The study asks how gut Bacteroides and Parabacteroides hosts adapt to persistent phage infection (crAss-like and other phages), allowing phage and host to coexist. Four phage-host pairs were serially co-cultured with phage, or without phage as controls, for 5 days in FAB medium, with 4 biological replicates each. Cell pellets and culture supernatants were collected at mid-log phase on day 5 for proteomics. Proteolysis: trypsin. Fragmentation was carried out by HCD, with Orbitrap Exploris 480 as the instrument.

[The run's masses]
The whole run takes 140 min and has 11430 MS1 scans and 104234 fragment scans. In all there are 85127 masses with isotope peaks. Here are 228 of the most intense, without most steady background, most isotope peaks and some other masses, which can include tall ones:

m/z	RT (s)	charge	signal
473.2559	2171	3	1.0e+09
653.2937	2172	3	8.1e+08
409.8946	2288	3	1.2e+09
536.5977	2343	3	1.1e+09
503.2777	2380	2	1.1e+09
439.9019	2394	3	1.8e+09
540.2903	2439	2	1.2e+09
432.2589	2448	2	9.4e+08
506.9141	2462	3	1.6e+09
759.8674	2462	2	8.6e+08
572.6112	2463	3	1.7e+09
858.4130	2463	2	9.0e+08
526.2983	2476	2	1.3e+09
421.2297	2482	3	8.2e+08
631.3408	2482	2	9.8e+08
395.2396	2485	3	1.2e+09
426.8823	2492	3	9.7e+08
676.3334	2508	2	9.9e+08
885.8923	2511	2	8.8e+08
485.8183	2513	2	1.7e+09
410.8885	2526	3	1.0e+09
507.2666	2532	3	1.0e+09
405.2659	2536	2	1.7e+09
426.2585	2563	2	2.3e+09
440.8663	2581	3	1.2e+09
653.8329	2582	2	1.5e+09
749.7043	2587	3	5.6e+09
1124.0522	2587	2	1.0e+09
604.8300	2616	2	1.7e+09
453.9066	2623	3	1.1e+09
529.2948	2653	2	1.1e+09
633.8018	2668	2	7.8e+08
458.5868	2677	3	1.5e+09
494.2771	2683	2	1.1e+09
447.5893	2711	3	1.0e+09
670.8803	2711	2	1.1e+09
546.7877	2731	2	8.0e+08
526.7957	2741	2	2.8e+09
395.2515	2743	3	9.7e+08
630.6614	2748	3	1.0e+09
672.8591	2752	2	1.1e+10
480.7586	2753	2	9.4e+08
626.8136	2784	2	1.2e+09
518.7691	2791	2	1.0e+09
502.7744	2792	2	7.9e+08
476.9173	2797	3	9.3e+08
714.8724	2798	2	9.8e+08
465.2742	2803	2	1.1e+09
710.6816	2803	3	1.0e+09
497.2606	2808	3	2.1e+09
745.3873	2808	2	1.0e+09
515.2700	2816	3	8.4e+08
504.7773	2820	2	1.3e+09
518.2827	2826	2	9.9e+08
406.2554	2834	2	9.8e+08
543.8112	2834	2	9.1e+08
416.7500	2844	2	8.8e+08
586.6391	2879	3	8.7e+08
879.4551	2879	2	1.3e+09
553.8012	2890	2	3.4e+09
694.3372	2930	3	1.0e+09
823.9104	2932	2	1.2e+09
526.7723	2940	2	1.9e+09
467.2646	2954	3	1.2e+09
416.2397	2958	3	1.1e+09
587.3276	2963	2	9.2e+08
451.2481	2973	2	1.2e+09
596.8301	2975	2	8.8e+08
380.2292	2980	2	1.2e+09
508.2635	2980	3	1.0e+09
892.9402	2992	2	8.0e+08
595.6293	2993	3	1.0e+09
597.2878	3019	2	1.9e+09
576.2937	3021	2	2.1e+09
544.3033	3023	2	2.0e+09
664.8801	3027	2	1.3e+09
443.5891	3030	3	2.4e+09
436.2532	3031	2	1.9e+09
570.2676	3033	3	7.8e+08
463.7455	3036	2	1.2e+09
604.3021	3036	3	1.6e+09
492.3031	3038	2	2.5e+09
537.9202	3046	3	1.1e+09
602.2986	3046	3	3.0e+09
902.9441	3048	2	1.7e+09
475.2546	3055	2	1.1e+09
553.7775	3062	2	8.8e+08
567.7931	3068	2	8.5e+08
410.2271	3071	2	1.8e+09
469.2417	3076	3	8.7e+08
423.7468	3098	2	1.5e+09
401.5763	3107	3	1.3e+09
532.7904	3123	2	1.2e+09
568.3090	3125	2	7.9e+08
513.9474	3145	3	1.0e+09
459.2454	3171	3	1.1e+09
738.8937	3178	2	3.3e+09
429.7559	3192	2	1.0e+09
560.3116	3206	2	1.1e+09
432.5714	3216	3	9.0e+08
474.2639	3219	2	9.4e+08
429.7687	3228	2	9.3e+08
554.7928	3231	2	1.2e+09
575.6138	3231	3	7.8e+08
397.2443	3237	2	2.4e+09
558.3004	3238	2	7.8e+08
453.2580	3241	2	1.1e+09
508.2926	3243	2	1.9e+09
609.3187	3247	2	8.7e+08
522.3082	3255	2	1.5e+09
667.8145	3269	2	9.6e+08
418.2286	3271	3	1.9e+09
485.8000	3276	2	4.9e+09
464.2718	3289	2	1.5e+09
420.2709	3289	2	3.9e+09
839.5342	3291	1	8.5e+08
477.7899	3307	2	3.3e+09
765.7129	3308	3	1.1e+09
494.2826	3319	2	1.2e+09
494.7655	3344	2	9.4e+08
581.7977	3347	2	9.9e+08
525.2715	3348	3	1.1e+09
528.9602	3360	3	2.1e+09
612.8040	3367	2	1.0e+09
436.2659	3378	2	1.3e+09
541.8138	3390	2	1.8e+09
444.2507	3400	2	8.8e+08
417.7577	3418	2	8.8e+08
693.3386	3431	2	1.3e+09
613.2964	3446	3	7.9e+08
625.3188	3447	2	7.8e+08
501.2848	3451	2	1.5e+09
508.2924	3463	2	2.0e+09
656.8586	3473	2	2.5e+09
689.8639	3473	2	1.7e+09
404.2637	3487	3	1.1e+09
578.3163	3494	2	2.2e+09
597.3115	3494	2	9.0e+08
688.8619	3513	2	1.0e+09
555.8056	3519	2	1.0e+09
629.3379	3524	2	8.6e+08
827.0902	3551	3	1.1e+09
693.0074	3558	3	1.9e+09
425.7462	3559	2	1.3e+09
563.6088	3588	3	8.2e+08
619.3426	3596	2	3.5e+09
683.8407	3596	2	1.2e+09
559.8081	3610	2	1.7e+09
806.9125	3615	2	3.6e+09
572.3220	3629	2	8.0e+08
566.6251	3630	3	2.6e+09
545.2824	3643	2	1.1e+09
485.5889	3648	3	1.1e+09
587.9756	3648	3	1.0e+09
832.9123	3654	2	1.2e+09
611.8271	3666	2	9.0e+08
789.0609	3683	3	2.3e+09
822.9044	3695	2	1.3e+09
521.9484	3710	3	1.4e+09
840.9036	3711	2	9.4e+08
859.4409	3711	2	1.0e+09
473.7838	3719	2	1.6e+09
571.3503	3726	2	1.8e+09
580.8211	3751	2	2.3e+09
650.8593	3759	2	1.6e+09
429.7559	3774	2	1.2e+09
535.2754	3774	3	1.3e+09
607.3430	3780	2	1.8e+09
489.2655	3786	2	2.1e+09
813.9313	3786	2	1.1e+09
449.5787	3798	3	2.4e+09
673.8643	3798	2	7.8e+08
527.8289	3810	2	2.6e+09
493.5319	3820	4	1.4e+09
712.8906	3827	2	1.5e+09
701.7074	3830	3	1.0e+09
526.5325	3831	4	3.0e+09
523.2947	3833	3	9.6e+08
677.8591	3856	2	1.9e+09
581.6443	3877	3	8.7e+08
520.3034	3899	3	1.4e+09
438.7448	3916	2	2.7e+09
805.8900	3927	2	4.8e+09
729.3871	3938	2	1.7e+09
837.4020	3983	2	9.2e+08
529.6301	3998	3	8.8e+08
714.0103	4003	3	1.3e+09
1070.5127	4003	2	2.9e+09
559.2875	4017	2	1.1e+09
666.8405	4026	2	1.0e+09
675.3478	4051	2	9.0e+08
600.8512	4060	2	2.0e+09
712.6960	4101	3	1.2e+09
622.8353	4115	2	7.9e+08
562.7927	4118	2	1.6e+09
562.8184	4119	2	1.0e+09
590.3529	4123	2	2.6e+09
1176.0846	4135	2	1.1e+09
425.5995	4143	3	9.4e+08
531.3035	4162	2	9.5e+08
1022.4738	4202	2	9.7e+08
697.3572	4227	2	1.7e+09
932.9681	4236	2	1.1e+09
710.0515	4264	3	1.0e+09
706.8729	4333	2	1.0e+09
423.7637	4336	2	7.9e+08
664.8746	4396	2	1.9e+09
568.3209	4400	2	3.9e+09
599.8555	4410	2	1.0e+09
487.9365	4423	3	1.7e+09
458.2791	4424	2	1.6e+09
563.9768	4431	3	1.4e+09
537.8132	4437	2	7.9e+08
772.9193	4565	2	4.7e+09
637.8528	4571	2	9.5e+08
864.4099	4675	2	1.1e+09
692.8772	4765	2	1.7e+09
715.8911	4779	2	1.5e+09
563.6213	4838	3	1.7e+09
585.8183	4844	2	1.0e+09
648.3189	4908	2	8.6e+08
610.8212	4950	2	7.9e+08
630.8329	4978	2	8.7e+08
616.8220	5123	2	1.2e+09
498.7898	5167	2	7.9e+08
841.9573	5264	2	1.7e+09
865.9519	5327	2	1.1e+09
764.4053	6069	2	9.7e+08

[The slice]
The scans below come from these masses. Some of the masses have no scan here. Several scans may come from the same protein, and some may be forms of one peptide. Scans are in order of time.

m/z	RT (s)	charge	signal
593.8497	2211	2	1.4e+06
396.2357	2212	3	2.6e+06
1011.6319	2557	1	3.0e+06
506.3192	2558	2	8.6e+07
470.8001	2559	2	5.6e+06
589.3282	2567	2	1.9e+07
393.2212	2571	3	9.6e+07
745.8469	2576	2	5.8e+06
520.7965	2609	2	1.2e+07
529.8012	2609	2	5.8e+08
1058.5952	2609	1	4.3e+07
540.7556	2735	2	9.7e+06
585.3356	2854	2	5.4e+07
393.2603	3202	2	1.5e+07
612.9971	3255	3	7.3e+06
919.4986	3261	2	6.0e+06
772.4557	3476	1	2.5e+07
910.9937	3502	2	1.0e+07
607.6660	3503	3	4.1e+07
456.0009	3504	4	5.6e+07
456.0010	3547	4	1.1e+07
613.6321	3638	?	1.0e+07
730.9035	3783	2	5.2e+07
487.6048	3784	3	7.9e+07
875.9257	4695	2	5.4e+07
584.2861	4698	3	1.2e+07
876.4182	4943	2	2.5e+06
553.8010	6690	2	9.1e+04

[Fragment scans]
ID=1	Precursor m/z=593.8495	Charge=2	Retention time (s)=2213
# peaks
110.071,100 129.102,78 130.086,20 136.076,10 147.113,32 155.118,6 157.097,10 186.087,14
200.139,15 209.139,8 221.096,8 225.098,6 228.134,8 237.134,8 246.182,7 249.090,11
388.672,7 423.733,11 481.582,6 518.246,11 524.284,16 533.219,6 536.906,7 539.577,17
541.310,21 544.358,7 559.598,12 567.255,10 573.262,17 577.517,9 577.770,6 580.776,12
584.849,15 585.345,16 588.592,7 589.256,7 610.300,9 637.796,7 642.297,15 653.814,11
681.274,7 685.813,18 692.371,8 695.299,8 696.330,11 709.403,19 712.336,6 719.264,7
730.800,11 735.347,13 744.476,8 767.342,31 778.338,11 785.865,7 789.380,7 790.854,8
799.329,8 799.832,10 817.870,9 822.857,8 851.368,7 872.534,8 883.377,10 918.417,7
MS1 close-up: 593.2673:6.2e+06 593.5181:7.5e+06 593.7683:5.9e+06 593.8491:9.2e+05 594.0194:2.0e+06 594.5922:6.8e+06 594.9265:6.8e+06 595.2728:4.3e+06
Peptide call: QSVQTVGAIRK
Chance of being right: 0.90
Annotated peaks:
  147.113 y(1)
  544.358 y(5)
  744.476 y(7)
  872.534 y(8)
  129.102 y(1)-H2O
  130.086 y(1)-NH3
  584.849 precursor-H2O 2+
  585.345 precursor-NH3 2+

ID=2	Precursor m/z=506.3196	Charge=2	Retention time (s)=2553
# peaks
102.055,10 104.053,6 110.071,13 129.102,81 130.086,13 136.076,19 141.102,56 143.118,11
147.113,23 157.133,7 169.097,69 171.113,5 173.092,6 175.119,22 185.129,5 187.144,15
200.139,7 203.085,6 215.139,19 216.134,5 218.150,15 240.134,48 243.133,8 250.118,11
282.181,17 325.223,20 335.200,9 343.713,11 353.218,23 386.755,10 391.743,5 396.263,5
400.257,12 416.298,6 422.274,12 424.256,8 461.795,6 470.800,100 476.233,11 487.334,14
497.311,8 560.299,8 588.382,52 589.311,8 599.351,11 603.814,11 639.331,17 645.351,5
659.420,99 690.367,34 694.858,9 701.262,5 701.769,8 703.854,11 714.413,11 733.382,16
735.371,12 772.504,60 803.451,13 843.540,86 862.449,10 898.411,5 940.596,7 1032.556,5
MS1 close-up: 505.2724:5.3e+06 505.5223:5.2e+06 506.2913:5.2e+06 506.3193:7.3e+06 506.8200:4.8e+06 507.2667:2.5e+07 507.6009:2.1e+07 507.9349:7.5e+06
Peptide call: APALATAIKR
Chance of being right: 0.99
Annotated peaks:
  175.119 y(1)
  416.298 y(3)
  487.334 y(4)
  588.382 y(5)
  659.420 y(6)
  772.504 y(7)
  386.755 y(7) 2+
  843.540 y(8)
  422.274 y(8) 2+
  940.596 y(9)
  470.800 y(9) 2+
  169.097 b(2)
  240.134 b(3)
  353.218 b(4)
  424.256 b(5)
  461.795 y(9)-H2O 2+
  141.102 a(2)
  325.223 a(4)
  396.263 a(5)
  497.311 precursor-H2O 2+
  157.133 internal-AL-CO
  173.092 internal-AT
  185.129 internal-AL
  282.181 internal-PAL

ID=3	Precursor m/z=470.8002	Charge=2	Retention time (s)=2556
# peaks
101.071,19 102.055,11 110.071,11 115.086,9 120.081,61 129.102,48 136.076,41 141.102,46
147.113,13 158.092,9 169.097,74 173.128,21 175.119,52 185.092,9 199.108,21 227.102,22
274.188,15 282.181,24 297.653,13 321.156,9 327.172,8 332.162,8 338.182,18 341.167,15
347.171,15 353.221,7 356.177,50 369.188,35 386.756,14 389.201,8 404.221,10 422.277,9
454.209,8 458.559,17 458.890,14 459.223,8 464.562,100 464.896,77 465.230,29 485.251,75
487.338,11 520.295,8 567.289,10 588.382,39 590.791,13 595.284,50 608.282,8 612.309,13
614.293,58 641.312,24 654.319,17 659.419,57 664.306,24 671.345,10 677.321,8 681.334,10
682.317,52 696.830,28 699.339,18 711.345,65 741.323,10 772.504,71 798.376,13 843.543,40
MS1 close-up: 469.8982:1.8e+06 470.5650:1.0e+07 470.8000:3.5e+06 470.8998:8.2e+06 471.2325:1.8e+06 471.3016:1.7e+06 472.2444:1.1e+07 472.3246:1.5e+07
Compared with scan 2, this peptide measures about 71.04 Da lighter. The two peak together, so the shorter may have broken off the longer in the ion source. Shared peaks include that scan's y(1), y(4), y(5), y(6), y(7), y(7) 2+, y(8) and y(8) 2+. Moved by the same mass: scan 2's b(3) to 169.097 (b(2) here), b(4) to 282.181 (b(3) here), b(5) to 353.221 (b(4) here).
Peptide call: PALATAIKR
Chance of being right: 0.99
Annotated peaks:
  175.119 y(1)
  487.338 y(4)
  588.382 y(5)
  659.419 y(6)
  772.504 y(7)
  386.756 y(7) 2+
  843.543 y(8)
  422.277 y(8) 2+
  169.097 b(2)
  282.181 b(3)
  353.221 b(4)
  158.092 y(1)-NH3
  141.102 a(2)

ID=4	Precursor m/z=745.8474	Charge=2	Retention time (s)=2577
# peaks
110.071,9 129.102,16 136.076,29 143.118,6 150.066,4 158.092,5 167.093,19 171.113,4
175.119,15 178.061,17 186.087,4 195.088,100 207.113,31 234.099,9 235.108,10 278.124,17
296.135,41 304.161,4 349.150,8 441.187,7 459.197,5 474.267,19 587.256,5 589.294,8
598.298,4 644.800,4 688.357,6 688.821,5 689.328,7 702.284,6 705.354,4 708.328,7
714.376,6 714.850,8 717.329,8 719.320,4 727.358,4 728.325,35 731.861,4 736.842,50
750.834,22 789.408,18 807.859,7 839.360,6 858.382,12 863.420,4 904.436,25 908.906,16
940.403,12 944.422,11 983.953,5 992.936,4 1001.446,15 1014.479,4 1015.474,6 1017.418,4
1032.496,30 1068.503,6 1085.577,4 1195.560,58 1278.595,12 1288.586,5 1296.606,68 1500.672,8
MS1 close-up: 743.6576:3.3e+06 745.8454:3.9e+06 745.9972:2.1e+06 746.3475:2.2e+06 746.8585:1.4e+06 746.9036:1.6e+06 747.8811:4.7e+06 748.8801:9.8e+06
Peptide call: GHTYQDTVDAVER
Chance of being right: 0.99
Annotated peaks:
  175.119 y(1)
  304.161 y(2)
  474.267 y(4)
  589.294 y(5)
  688.357 y(6)
  789.408 y(7)
  904.436 y(8)
  1032.496 y(9)
  1195.560 y(10)
  1296.606 y(11)
  717.329 y(12) 2+
  195.088 b(2)
  296.135 b(3)
  459.197 b(4)
  587.256 b(5)
  702.284 b(6)
  1017.418 b(9)
  158.092 y(1)-NH3
  1014.479 y(9)-H2O
  1015.474 y(9)-NH3
  1278.595 y(11)-H2O
  708.328 y(12)-H2O 2+
  278.124 b(3)-H2O
  441.187 b(4)-H2O
  167.093 a(2)
  736.842 precursor-H2O 2+
  143.118 internal-AV-CO
  171.113 internal-AV
  110.071 immonium H
  136.076 immonium Y
Likely also present: AYNATTNPDGYKTSEESTMR, charge 3, m/z 746.00; its peaks: b(2) 235.108, b(3) 349.150, y(7) 839.360, y(8) 940.403, y(9) 1068.503, y(11) 1288.586, y(13) 1500.672

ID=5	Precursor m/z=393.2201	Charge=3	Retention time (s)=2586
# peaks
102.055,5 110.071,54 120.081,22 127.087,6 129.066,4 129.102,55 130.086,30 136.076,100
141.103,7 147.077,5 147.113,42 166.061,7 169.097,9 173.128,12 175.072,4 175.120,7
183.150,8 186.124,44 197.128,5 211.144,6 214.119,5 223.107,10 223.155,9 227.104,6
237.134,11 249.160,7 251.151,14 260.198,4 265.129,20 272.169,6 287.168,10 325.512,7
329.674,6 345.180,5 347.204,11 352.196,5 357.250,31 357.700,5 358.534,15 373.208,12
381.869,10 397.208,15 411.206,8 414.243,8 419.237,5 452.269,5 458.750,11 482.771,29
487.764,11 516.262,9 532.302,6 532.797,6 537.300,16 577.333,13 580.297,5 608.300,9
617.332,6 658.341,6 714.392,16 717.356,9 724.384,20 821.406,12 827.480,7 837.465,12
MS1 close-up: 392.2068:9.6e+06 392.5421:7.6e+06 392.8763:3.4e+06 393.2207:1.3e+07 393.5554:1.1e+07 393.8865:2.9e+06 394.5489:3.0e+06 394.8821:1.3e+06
Peptide call: NVHLHGYPLK
Chance of being right: 0.99
Annotated peaks:
  147.113 y(1)
  260.198 y(2)
  357.250 y(3)
  577.333 y(5)
  714.392 y(6)
  357.700 y(6) 2+
  827.480 y(7)
  414.243 y(7) 2+
  482.771 y(8) 2+
  532.302 y(9) 2+
  214.119 b(2)
  658.341 b(6)
  329.674 b(6) 2+
  821.406 b(7)
  411.206 b(7) 2+
  129.102 y(1)-H2O
  130.086 y(1)-NH3
  186.124 a(2)
  183.150 internal-PL-CO
  211.144 internal-PL
  223.155 internal-HL-CO
  237.134 internal-VH
  251.151 internal-HL
  110.071 immonium H
  136.076 immonium Y

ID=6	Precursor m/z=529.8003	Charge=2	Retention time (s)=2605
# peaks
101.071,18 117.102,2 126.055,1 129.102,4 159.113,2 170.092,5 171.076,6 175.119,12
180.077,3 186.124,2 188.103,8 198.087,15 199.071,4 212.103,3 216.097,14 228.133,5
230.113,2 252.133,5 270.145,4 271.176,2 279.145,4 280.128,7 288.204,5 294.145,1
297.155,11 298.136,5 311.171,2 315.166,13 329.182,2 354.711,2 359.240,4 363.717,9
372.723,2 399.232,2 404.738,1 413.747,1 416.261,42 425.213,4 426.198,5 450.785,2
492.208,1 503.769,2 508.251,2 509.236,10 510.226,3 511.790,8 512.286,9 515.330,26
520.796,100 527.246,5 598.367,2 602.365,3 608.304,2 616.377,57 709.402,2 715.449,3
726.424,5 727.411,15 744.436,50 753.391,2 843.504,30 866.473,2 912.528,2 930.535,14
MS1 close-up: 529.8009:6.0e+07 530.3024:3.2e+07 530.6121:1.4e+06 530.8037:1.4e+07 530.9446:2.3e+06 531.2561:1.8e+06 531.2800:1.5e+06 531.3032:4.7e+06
Relative to scan 1, this peptide measures about 128.10 Da lighter. Shifted by that mass: scan 1's y(5) to 416.261 (y(4) here), y(7) to 616.377 (y(6) here), y(8) to 744.436 (y(7) here).
Peptide call: QSVQTVGAIR
Chance of being right: 0.99
Annotated peaks:
  175.119 y(1)
  288.204 y(2)
  359.240 y(3)
  416.261 y(4)
  515.330 y(5)
  616.377 y(6)
  744.436 y(7)
  372.723 y(7) 2+
  843.504 y(8)
  930.535 y(9)
  216.097 b(2)
  315.166 b(3)
  271.176 y(2)-NH3
  399.232 y(4)-NH3
  598.367 y(6)-H2O
  726.424 y(7)-H2O
  727.411 y(7)-NH3
  363.717 y(7)-H2O 2+
  413.747 y(8)-NH3 2+
  912.528 y(9)-H2O
  198.087 b(2)-H2O
  199.071 b(2)-NH3
  297.155 b(3)-H2O
  298.136 b(3)-NH3
  425.213 b(4)-H2O
  426.198 b(4)-NH3
  527.246 b(5)-NH3
  753.391 b(8)-H2O
  866.473 b(9)-H2O
  101.071 a(1)
  188.103 a(2)
  520.796 precursor-H2O 2+
  212.103 internal-QT-H2O
  228.133 internal-VQ
  230.113 internal-QT
  311.171 internal-VQT-H2O
  329.182 internal-VQT

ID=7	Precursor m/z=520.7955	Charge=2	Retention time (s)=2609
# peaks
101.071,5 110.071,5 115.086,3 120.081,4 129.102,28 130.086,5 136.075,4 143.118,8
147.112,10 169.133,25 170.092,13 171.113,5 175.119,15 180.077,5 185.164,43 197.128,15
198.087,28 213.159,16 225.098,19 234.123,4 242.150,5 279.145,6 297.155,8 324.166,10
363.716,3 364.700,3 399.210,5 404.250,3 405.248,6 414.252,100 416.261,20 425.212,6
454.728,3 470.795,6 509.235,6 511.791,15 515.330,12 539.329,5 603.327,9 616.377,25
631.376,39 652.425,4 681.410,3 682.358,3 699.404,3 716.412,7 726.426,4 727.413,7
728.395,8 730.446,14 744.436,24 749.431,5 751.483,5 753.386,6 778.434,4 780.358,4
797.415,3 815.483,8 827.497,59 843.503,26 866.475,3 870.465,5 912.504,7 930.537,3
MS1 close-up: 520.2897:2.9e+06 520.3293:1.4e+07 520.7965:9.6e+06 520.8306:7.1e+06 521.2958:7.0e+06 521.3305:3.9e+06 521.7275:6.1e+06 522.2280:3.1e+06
Compared with scan 6, this peptide measures about 18.01 Da lighter. Shared peaks include that scan's y(1), y(4), y(5), y(6), y(7) and y(8). Shifted by that mass: that scan's b(2) to 198.087, b(3) to 297.155.
Peptide call: QS(-h2o)VQTVGAIR
Chance of being right: 0.80
Annotated peaks:
  175.119 y(1)
  416.261 y(4)
  515.330 y(5)
  616.377 y(6)
  744.436 y(7)
  843.503 y(8)
  198.087 b(2)
  297.155 b(3)
  425.212 b(4)
  753.386 b(8)
  866.475 b(9)
  726.426 y(7)-H2O
  727.413 y(7)-NH3
  363.716 y(7)-H2O 2+
  180.077 b(2)-H2O
  279.145 b(3)-H2O
  509.235 b(5)-NH3
  101.071 a(1)
  170.092 a(2)
  511.791 precursor-H2O 2+
  242.150 internal-GAI

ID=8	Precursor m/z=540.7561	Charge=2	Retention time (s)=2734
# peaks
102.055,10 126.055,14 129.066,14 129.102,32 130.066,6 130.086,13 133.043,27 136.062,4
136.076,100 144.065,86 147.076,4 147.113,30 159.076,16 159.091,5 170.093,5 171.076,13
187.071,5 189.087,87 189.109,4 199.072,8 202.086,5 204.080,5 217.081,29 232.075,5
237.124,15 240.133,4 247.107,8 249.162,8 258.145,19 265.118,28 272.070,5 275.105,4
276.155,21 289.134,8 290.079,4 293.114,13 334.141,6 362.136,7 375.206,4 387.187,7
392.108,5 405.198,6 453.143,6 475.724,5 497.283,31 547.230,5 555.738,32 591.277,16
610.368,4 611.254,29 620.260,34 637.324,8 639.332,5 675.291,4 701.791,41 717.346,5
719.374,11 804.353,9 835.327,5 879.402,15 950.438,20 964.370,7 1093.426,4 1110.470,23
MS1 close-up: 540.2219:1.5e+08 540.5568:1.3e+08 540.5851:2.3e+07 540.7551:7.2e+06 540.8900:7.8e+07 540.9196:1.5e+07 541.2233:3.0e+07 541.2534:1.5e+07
Peptide call: no reliable match
A peptide near this m/z would explain some peaks: DTYEC(cam)AC(cam)KWEEK, charge 3, m/z 540.22; its peaks: y(1) 147.113, b(2) 217.081, y(2) 276.155, y(3) 405.198, y(4) 591.277, y(5) 719.374, y(6) 879.402, y(7) 950.438, y(8) 1110.470

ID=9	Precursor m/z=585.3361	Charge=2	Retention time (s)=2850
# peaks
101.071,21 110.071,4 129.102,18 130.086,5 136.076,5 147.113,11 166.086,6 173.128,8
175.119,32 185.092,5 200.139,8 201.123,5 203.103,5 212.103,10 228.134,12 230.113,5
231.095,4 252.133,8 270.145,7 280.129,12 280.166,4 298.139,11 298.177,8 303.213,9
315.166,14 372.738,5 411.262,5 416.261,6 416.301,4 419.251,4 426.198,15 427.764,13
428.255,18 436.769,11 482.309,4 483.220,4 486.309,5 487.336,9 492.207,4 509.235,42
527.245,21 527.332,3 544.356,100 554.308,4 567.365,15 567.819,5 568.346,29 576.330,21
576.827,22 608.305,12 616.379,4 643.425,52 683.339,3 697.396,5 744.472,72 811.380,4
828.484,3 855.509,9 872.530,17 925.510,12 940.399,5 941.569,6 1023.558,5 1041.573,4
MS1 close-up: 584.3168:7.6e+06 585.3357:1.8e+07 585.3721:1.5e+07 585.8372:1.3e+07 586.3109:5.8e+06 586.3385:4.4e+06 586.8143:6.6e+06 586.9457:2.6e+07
Relative to scan 1, the neutral mass is about 17.03 Da lighter. The peaks in common include that scan's y(1), y(5), y(7) and y(8).
Peptide call: (pyro)-QSVQTVGAIRK
Chance of being right: 0.99
Annotated peaks:
  147.113 y(1)
  303.213 y(2)
  416.301 y(3)
  487.336 y(4)
  544.356 y(5)
  643.425 y(6)
  744.472 y(7)
  372.738 y(7) 2+
  872.530 y(8)
  436.769 y(8) 2+
  298.139 b(3)
  426.198 b(4)
  527.245 b(5)
  683.339 b(7)
  1023.558 b(10)
  129.102 y(1)-H2O
  130.086 y(1)-NH3
  527.332 y(5)-NH3
  855.509 y(8)-NH3
  427.764 y(8)-H2O 2+
  428.255 y(8)-NH3 2+
  280.129 b(3)-H2O
  509.235 b(5)-H2O
  608.305 b(6)-H2O
  270.145 a(3)
  576.330 precursor-H2O 2+
  576.827 precursor-NH3 2+
  173.128 internal-TV-CO
  200.139 internal-VQ-CO
  201.123 internal-TV
  212.103 internal-QT-H2O
  228.134 internal-VQ
  230.113 internal-QT
  315.166 internal-SVQ
  101.071 immonium Q

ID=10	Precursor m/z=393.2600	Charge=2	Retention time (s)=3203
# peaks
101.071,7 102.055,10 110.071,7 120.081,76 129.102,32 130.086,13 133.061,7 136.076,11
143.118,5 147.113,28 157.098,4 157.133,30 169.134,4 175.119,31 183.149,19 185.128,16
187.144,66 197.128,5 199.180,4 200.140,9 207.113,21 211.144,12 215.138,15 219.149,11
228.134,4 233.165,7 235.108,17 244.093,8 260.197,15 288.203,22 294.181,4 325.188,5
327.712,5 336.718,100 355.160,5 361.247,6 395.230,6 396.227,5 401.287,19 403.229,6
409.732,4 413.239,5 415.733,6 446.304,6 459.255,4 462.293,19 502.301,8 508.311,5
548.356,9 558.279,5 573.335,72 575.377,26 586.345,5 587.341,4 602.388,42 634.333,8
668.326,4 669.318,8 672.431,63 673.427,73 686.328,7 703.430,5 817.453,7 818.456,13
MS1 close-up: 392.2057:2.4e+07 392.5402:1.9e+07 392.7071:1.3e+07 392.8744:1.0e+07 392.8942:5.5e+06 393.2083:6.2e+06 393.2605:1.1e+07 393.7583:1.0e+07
Peptide call: IPLTTLK
Chance of being right: 0.75
Runners-up: LPITTLK (prob. 0.05); LPLTTLK (prob. 0.05); IPITTIK (prob. 0.05)
I/L variants: identical fragment masses.
Annotated peaks (top candidate):
  147.113 y(1)
  260.197 y(2)
  361.247 y(3)
  462.293 y(4)
  575.377 y(5)
  672.431 y(6)
  336.718 y(6) 2+
  211.144 b(2)
  129.102 y(1)-H2O
  130.086 y(1)-NH3
  327.712 y(6)-H2O 2+
  508.311 b(5)-H2O
  183.149 a(2)
  413.239 internal-PLTT

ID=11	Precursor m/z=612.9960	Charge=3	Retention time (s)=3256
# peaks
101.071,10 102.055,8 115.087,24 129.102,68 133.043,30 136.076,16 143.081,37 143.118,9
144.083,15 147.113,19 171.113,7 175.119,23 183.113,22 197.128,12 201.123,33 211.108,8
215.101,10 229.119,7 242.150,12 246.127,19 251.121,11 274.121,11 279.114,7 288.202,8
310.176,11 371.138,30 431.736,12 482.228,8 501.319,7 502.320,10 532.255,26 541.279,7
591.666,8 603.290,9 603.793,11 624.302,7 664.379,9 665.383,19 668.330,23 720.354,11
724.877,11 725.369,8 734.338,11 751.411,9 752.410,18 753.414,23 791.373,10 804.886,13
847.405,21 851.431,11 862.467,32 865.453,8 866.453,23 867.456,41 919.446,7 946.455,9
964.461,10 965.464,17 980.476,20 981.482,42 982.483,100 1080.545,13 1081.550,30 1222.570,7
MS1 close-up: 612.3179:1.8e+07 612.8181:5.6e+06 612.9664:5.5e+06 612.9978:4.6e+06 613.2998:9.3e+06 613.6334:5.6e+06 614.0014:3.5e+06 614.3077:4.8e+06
Peptide call: M(ox)TKEDIIKPENLVYK
Chance of being right: 0.90
Annotated peaks:
  147.113 y(1)
  310.176 y(2)
  862.467 y(7)
  431.736 y(7) 2+
  734.338 b(6)
  129.102 y(1)-H2O
  591.666 precursor-CH4SO 3+
  102.055 immonium E
  136.076 immonium Y
Likely also present: EVC(cam)LLNQENIM(ox)DSKK, charge 3, m/z 612.97; its peaks: b(2) 229.119, y(5) 624.302, y(7) 851.431, y(8) 980.476, y(10) 1222.570

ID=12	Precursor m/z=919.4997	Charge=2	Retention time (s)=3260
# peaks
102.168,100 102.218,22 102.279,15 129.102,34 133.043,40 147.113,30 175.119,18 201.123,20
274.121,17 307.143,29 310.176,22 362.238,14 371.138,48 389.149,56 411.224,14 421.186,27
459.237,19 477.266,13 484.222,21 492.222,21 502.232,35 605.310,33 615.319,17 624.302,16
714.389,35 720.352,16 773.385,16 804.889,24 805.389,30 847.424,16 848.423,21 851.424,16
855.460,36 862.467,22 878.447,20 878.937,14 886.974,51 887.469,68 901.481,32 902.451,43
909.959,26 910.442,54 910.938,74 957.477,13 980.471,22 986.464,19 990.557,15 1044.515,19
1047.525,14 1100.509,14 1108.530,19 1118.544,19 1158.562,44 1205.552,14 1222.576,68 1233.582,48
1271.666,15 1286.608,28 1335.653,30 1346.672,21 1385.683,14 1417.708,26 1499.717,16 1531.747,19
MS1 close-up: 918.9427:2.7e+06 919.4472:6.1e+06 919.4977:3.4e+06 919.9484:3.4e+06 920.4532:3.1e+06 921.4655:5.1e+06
Peptide call: M(ox)TKEDIIKPENLVYK via the M+1 peak
Chance of being right: 0.25
Annotated peaks:
  147.113 y(1)
  310.176 y(2)
  862.467 y(7)
  990.557 y(8)
  847.424 b(7)
  129.102 y(1)-H2O
  848.423 b(7) M+1

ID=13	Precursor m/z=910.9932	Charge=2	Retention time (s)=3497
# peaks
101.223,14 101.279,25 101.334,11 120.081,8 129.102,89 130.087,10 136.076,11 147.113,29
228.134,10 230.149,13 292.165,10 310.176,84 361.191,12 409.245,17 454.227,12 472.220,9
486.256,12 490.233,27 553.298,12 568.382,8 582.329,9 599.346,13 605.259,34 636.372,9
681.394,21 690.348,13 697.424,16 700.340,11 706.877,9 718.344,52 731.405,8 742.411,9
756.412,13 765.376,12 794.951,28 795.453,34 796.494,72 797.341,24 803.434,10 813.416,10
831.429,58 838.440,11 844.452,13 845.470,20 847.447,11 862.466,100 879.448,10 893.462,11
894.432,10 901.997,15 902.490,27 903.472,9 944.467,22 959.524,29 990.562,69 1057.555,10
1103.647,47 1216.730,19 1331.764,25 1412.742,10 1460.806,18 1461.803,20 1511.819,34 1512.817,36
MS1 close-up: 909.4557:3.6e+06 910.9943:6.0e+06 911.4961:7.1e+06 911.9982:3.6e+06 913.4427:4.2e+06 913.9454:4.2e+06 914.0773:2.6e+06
Compared with scan 11, the neutral mass is about 15.99 Da lighter. Shared peaks include that scan's y(1), y(2) and y(7). Moved by the same mass: scan 11's b(6) to 718.344.
Peptide call: MTKEDIIKPENLVYK
Chance of being right: 0.99
Annotated peaks:
  147.113 y(1)
  310.176 y(2)
  409.245 y(3)
  636.372 y(5)
  862.466 y(7)
  990.562 y(8)
  1103.647 y(9)
  1216.730 y(10)
  1331.764 y(11)
  1460.806 y(12)
  794.951 y(13) 2+
  845.470 y(14) 2+
  361.191 b(3)
  490.233 b(4)
  605.259 b(5)
  718.344 b(6)
  831.429 b(7)
  959.524 b(8)
  1412.742 b(12)
  706.877 b(12) 2+
  1511.819 b(13)
  756.412 b(13) 2+
  129.102 y(1)-H2O
  130.087 y(1)-NH3
  292.165 y(2)-H2O
  844.452 y(7)-H2O
  472.220 b(4)-H2O
  700.340 b(6)-H2O
  813.416 b(7)-H2O
  690.348 a(6)
  803.434 a(7)
  901.997 precursor-H2O 2+
  902.490 precursor-NH3 2+
  228.134 internal-NL
  230.149 internal-TK
  454.227 internal-PENL
  486.256 internal-KEDI
  553.298 internal-PENLV
  136.076 immonium Y
  795.453 y(13) 2+ M+1
  1461.803 y(12) M+1
  1512.817 b(13) M+1

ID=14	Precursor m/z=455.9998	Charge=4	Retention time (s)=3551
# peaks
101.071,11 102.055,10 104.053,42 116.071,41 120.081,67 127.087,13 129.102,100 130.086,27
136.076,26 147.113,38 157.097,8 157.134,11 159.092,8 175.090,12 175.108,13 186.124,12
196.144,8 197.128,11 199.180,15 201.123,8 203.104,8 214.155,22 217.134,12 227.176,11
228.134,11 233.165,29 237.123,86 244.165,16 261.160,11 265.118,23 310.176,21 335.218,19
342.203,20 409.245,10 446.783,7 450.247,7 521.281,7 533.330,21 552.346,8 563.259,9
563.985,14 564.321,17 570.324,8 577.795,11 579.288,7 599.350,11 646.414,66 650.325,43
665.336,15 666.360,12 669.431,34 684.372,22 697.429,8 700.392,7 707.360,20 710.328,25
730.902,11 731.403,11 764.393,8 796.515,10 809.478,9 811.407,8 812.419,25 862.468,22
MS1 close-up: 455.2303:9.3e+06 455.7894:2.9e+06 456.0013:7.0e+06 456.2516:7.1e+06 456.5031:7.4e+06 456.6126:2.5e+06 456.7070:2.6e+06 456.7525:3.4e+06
The same neutral mass as scan 13, in a different charge state. Shared peaks include scan 13's y(1), y(2), y(3) and y(7).
Peptide call: MTKEDIIKPENLVYK
Chance of being right: 0.99
Annotated peaks:
  147.113 y(1)
  310.176 y(2)
  409.245 y(3)
  862.468 y(7)
  730.902 y(12) 2+
  563.985 y(14) 3+
  129.102 y(1)-H2O
  130.086 y(1)-NH3
  342.203 internal-DII
  102.055 immonium E
  104.053 immonium M
  136.076 immonium Y
  564.321 y(14) 3+ M+1
  731.403 y(12) 2+ M+1

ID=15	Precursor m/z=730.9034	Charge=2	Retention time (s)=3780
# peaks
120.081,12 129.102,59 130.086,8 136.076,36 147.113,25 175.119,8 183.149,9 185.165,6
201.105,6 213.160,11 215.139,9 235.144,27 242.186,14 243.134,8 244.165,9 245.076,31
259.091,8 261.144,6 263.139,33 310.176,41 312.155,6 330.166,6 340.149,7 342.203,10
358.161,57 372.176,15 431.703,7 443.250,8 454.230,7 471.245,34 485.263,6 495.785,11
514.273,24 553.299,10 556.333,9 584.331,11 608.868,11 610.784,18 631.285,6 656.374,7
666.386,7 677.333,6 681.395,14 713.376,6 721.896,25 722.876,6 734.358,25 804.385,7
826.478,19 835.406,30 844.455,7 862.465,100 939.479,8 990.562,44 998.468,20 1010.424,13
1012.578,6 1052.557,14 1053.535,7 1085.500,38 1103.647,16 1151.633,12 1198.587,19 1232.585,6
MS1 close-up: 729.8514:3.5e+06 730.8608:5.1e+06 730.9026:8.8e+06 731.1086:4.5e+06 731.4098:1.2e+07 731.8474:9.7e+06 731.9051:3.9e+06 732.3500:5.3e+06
Relative to scan 14, the neutral mass is about 360.18 Da lighter. Recurring here: that scan's y(1), y(2) and y(7).
Peptide call: EDIIKPENLVYK
Chance of being right: 0.99
Annotated peaks:
  147.113 y(1)
  310.176 y(2)
  862.465 y(7)
  990.562 y(8)
  495.785 y(8) 2+
  1103.647 y(9)
  608.868 y(10) 2+
  666.386 y(11) 2+
  245.076 b(2)
  358.161 b(3)
  471.245 b(4)
  939.479 b(8)
  1052.557 b(9)
  1151.633 b(10)
  129.102 y(1)-H2O
  130.086 y(1)-NH3
  844.455 y(7)-H2O
  340.149 b(3)-H2O
  330.166 a(3)
  443.250 a(4)
  721.896 precursor-H2O 2+
  185.165 internal-LV-CO
  213.160 internal-LV
  242.186 internal-IK
  342.203 internal-DII
  454.230 internal-PENL
  553.299 internal-PENLV
  136.076 immonium Y
Likely also present: VYLSYTGYPGGQR, charge 2, m/z 730.86; its peaks: y(1) 175.119, b(2) 263.139, y(5) 514.273, y(6) 677.333, y(7) 734.358, y(8) 835.406, y(9) 998.468, y(10) 1085.500, y(11) 1198.587

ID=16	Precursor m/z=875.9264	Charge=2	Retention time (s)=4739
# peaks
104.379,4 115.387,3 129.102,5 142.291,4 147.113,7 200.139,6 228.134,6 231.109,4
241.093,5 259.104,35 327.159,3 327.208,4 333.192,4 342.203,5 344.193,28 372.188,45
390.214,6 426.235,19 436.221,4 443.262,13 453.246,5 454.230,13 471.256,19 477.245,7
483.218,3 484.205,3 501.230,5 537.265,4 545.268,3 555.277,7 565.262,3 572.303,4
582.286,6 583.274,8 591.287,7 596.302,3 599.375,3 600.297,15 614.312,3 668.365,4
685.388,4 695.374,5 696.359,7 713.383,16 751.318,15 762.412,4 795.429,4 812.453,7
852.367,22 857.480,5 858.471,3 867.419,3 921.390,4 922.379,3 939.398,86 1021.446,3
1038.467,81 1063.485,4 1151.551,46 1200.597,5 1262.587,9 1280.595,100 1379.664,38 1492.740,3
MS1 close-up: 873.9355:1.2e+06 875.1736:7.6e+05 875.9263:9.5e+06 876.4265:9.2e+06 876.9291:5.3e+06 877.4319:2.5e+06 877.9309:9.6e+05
Peptide call: GSNLVEIVSTC(cam)NSGWK
Chance of being right: 0.99
Annotated peaks:
  147.113 y(1)
  333.192 y(2)
  390.214 y(3)
  477.245 y(4)
  591.287 y(5)
  751.318 y(6)
  852.367 y(7)
  939.398 y(8)
  1038.467 y(9)
  1151.551 y(10)
  1280.595 y(11)
  1379.664 y(12)
  1492.740 y(13)
  259.104 b(3)
  372.188 b(4)
  471.256 b(5)
  600.297 b(6)
  713.383 b(7)
  812.453 b(8)
  129.102 y(1)-H2O
  921.390 y(8)-H2O
  922.379 y(8)-NH3
  1021.446 y(9)-NH3
  1262.587 y(11)-H2O
  241.093 b(3)-H2O
  453.246 b(5)-H2O
  454.230 b(5)-NH3
  582.286 b(6)-H2O
  583.274 b(6)-NH3
  695.374 b(7)-H2O
  696.359 b(7)-NH3
  795.429 b(8)-NH3
  231.109 a(3)
  344.193 a(4)
  443.262 a(5)
  572.303 a(6)
  685.388 a(7)
  867.419 precursor-NH3 2+
  200.139 internal-NL-CO
  228.134 internal-NL
  342.203 internal-LVE

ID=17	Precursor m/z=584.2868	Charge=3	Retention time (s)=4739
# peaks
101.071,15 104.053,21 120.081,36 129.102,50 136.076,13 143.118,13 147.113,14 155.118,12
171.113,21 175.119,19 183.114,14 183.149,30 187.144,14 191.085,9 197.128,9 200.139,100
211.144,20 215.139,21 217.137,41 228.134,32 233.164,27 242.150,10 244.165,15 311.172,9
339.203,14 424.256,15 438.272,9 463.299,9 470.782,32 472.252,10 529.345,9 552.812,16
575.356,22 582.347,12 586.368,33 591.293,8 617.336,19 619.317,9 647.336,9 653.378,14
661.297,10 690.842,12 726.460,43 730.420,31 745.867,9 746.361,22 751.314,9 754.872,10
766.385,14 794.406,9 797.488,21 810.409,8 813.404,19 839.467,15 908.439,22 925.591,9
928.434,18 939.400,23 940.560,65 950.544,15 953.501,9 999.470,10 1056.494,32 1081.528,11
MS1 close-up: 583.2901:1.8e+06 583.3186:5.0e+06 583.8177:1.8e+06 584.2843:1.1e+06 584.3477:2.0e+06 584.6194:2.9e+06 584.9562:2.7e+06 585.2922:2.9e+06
Same neutral mass as scan 16, in a different charge state and at about the same time. Shared peaks include scan 16's y(1), y(5), y(6) and y(8).
Peptide call: GSNLVEIVSTC(cam)NSGWK
Chance of being right: 0.90
Annotated peaks:
  147.113 y(1)
  591.293 y(5)
  751.314 y(6)
  939.400 y(8)
  129.102 y(1)-H2O

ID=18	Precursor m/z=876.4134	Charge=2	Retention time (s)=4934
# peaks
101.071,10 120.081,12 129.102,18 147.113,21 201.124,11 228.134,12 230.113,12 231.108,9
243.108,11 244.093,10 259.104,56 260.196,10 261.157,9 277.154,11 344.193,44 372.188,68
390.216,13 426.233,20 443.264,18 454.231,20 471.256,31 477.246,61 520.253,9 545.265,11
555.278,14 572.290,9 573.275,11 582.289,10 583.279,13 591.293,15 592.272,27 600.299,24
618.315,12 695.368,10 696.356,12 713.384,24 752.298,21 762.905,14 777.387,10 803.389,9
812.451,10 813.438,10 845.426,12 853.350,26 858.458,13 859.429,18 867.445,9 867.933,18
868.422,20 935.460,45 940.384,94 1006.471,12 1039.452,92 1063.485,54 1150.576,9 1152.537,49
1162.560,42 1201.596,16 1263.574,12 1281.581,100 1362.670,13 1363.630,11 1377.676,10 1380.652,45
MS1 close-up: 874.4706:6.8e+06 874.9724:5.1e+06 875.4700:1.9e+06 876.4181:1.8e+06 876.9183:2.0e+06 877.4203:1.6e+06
Against scan 17, the neutral mass is about 0.97 Da heavier. The peaks in common include that scan's y(1). Shifted by that mass: that scan's y(5) to 592.272, y(6) to 752.298, y(8) to 940.384.
Peptide call: GSNLVEIVSTC(cam)N(deam)SGWK
Chance of being right: 0.99
Annotated peaks:
  147.113 y(1)
  390.216 y(3)
  477.246 y(4)
  592.272 y(5)
  752.298 y(6)
  853.350 y(7)
  940.384 y(8)
  1039.452 y(9)
  1152.537 y(10)
  1281.581 y(11)
  1380.652 y(12)
  259.104 b(3)
  372.188 b(4)
  471.256 b(5)
  600.299 b(6)
  713.384 b(7)
  812.451 b(8)
  129.102 y(1)-H2O
  1263.574 y(11)-H2O
  1363.630 y(12)-NH3
  454.231 b(5)-NH3
  582.289 b(6)-H2O
  695.368 b(7)-H2O
  696.356 b(7)-NH3
  231.108 a(3)
  344.193 a(4)
  443.264 a(5)
  228.134 internal-NL

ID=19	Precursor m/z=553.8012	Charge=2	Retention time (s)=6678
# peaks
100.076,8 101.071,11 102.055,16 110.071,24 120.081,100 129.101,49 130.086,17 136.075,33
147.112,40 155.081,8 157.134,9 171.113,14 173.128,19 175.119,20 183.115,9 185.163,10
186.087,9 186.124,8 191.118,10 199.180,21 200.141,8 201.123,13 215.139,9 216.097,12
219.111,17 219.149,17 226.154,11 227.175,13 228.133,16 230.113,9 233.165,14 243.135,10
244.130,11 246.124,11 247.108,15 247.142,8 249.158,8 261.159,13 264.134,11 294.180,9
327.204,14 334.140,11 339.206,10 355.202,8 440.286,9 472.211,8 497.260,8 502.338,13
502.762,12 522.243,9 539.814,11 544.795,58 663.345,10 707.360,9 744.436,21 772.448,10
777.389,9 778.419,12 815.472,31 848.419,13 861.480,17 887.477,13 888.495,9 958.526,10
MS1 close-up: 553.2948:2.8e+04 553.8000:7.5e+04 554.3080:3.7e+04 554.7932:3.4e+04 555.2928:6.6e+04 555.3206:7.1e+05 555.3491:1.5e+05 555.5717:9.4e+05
Peptide call: no peptide assigned

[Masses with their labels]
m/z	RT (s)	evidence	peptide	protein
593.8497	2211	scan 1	QSVQTVGAIRK	2-oxoglutarate oxidoreductase (A0A3E4KTU9)
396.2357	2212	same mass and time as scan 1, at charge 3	QSVQTVGAIRK	2-oxoglutarate oxidoreductase (A0A3E4KTU9)
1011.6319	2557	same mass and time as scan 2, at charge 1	APALATAIKR	2-oxoglutarate oxidoreductase (A0A3E4KTU9)
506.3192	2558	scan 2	APALATAIKR	2-oxoglutarate oxidoreductase (A0A3E4KTU9)
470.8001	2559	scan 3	PALATAIKR	2-oxoglutarate oxidoreductase (A0A3E4KTU9)
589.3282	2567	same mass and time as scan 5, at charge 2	NVHLHGYPLK	2-oxoglutarate oxidoreductase (A0A3E4KTU9)
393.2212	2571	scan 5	NVHLHGYPLK	2-oxoglutarate oxidoreductase (A0A3E4KTU9)
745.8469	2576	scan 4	GHTYQDTVDAVER	Coproporphyrinogen III oxidase (A0A6N2WDG9)
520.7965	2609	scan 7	QS(-h2o)VQTVGAIR (uncertain)	2-oxoglutarate oxidoreductase (A0A3E4KTU9), if the peptide is right
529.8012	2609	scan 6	QSVQTVGAIR	2-oxoglutarate oxidoreductase (A0A3E4KTU9)
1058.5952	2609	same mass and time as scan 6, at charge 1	QSVQTVGAIR	2-oxoglutarate oxidoreductase (A0A3E4KTU9)
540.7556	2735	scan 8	unknown	-
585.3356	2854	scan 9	(pyro)-QSVQTVGAIRK	2-oxoglutarate oxidoreductase (A0A3E4KTU9)
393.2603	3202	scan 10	IPLTTLK (I or L uncertain)	Coproporphyrinogen III oxidase (A0A6N2WDG9)
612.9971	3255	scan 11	M(ox)TKEDIIKPENLVYK	2-oxoglutarate oxidoreductase (A0A3E4KTU9)
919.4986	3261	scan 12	M(ox)TKEDIIKPENLVYK via the M+1 peak (only a guess)	2-oxoglutarate oxidoreductase (A0A3E4KTU9), if the peptide is right
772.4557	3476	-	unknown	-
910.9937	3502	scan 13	MTKEDIIKPENLVYK	2-oxoglutarate oxidoreductase (A0A3E4KTU9)
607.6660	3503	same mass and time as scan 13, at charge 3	MTKEDIIKPENLVYK	2-oxoglutarate oxidoreductase (A0A3E4KTU9)
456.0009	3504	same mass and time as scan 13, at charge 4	MTKEDIIKPENLVYK	2-oxoglutarate oxidoreductase (A0A3E4KTU9)
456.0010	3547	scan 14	MTKEDIIKPENLVYK	2-oxoglutarate oxidoreductase (A0A3E4KTU9)
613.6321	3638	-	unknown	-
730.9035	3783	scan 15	EDIIKPENLVYK	2-oxoglutarate oxidoreductase (A0A3E4KTU9)
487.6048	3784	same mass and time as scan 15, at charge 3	EDIIKPENLVYK	2-oxoglutarate oxidoreductase (A0A3E4KTU9)
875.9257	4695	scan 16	GSNLVEIVSTC(cam)NSGWK	2-oxoglutarate oxidoreductase (A0A3E4KTU9)
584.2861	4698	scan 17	GSNLVEIVSTC(cam)NSGWK	2-oxoglutarate oxidoreductase (A0A3E4KTU9)
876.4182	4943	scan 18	GSNLVEIVSTC(cam)N(deam)SGWK	2-oxoglutarate oxidoreductase (A0A3E4KTU9)
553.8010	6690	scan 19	unknown	-

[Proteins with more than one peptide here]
- Scans 1, 2, 3, 5, 6, 9, 11, 13, 14, 15, 16, 17 and 18: 8 peptides of 2-oxoglutarate oxidoreductase (DWX27_06270, A0A3E4KTU9, Bacteroides intestinalis). These scans cover residues 1-15, 81-90, 159-168, 185-195 and 212-227 of its 253 residues. Scans 7 and 12 may belong here too.
- Scans 4 and 10: 2 peptides of Coproporphyrinogen III oxidase (BILFYP9_03322, A0A6N2WDG9, Bacteroides intestinalis). These scans cover residues 164-176 and 210-216 of its 309 residues.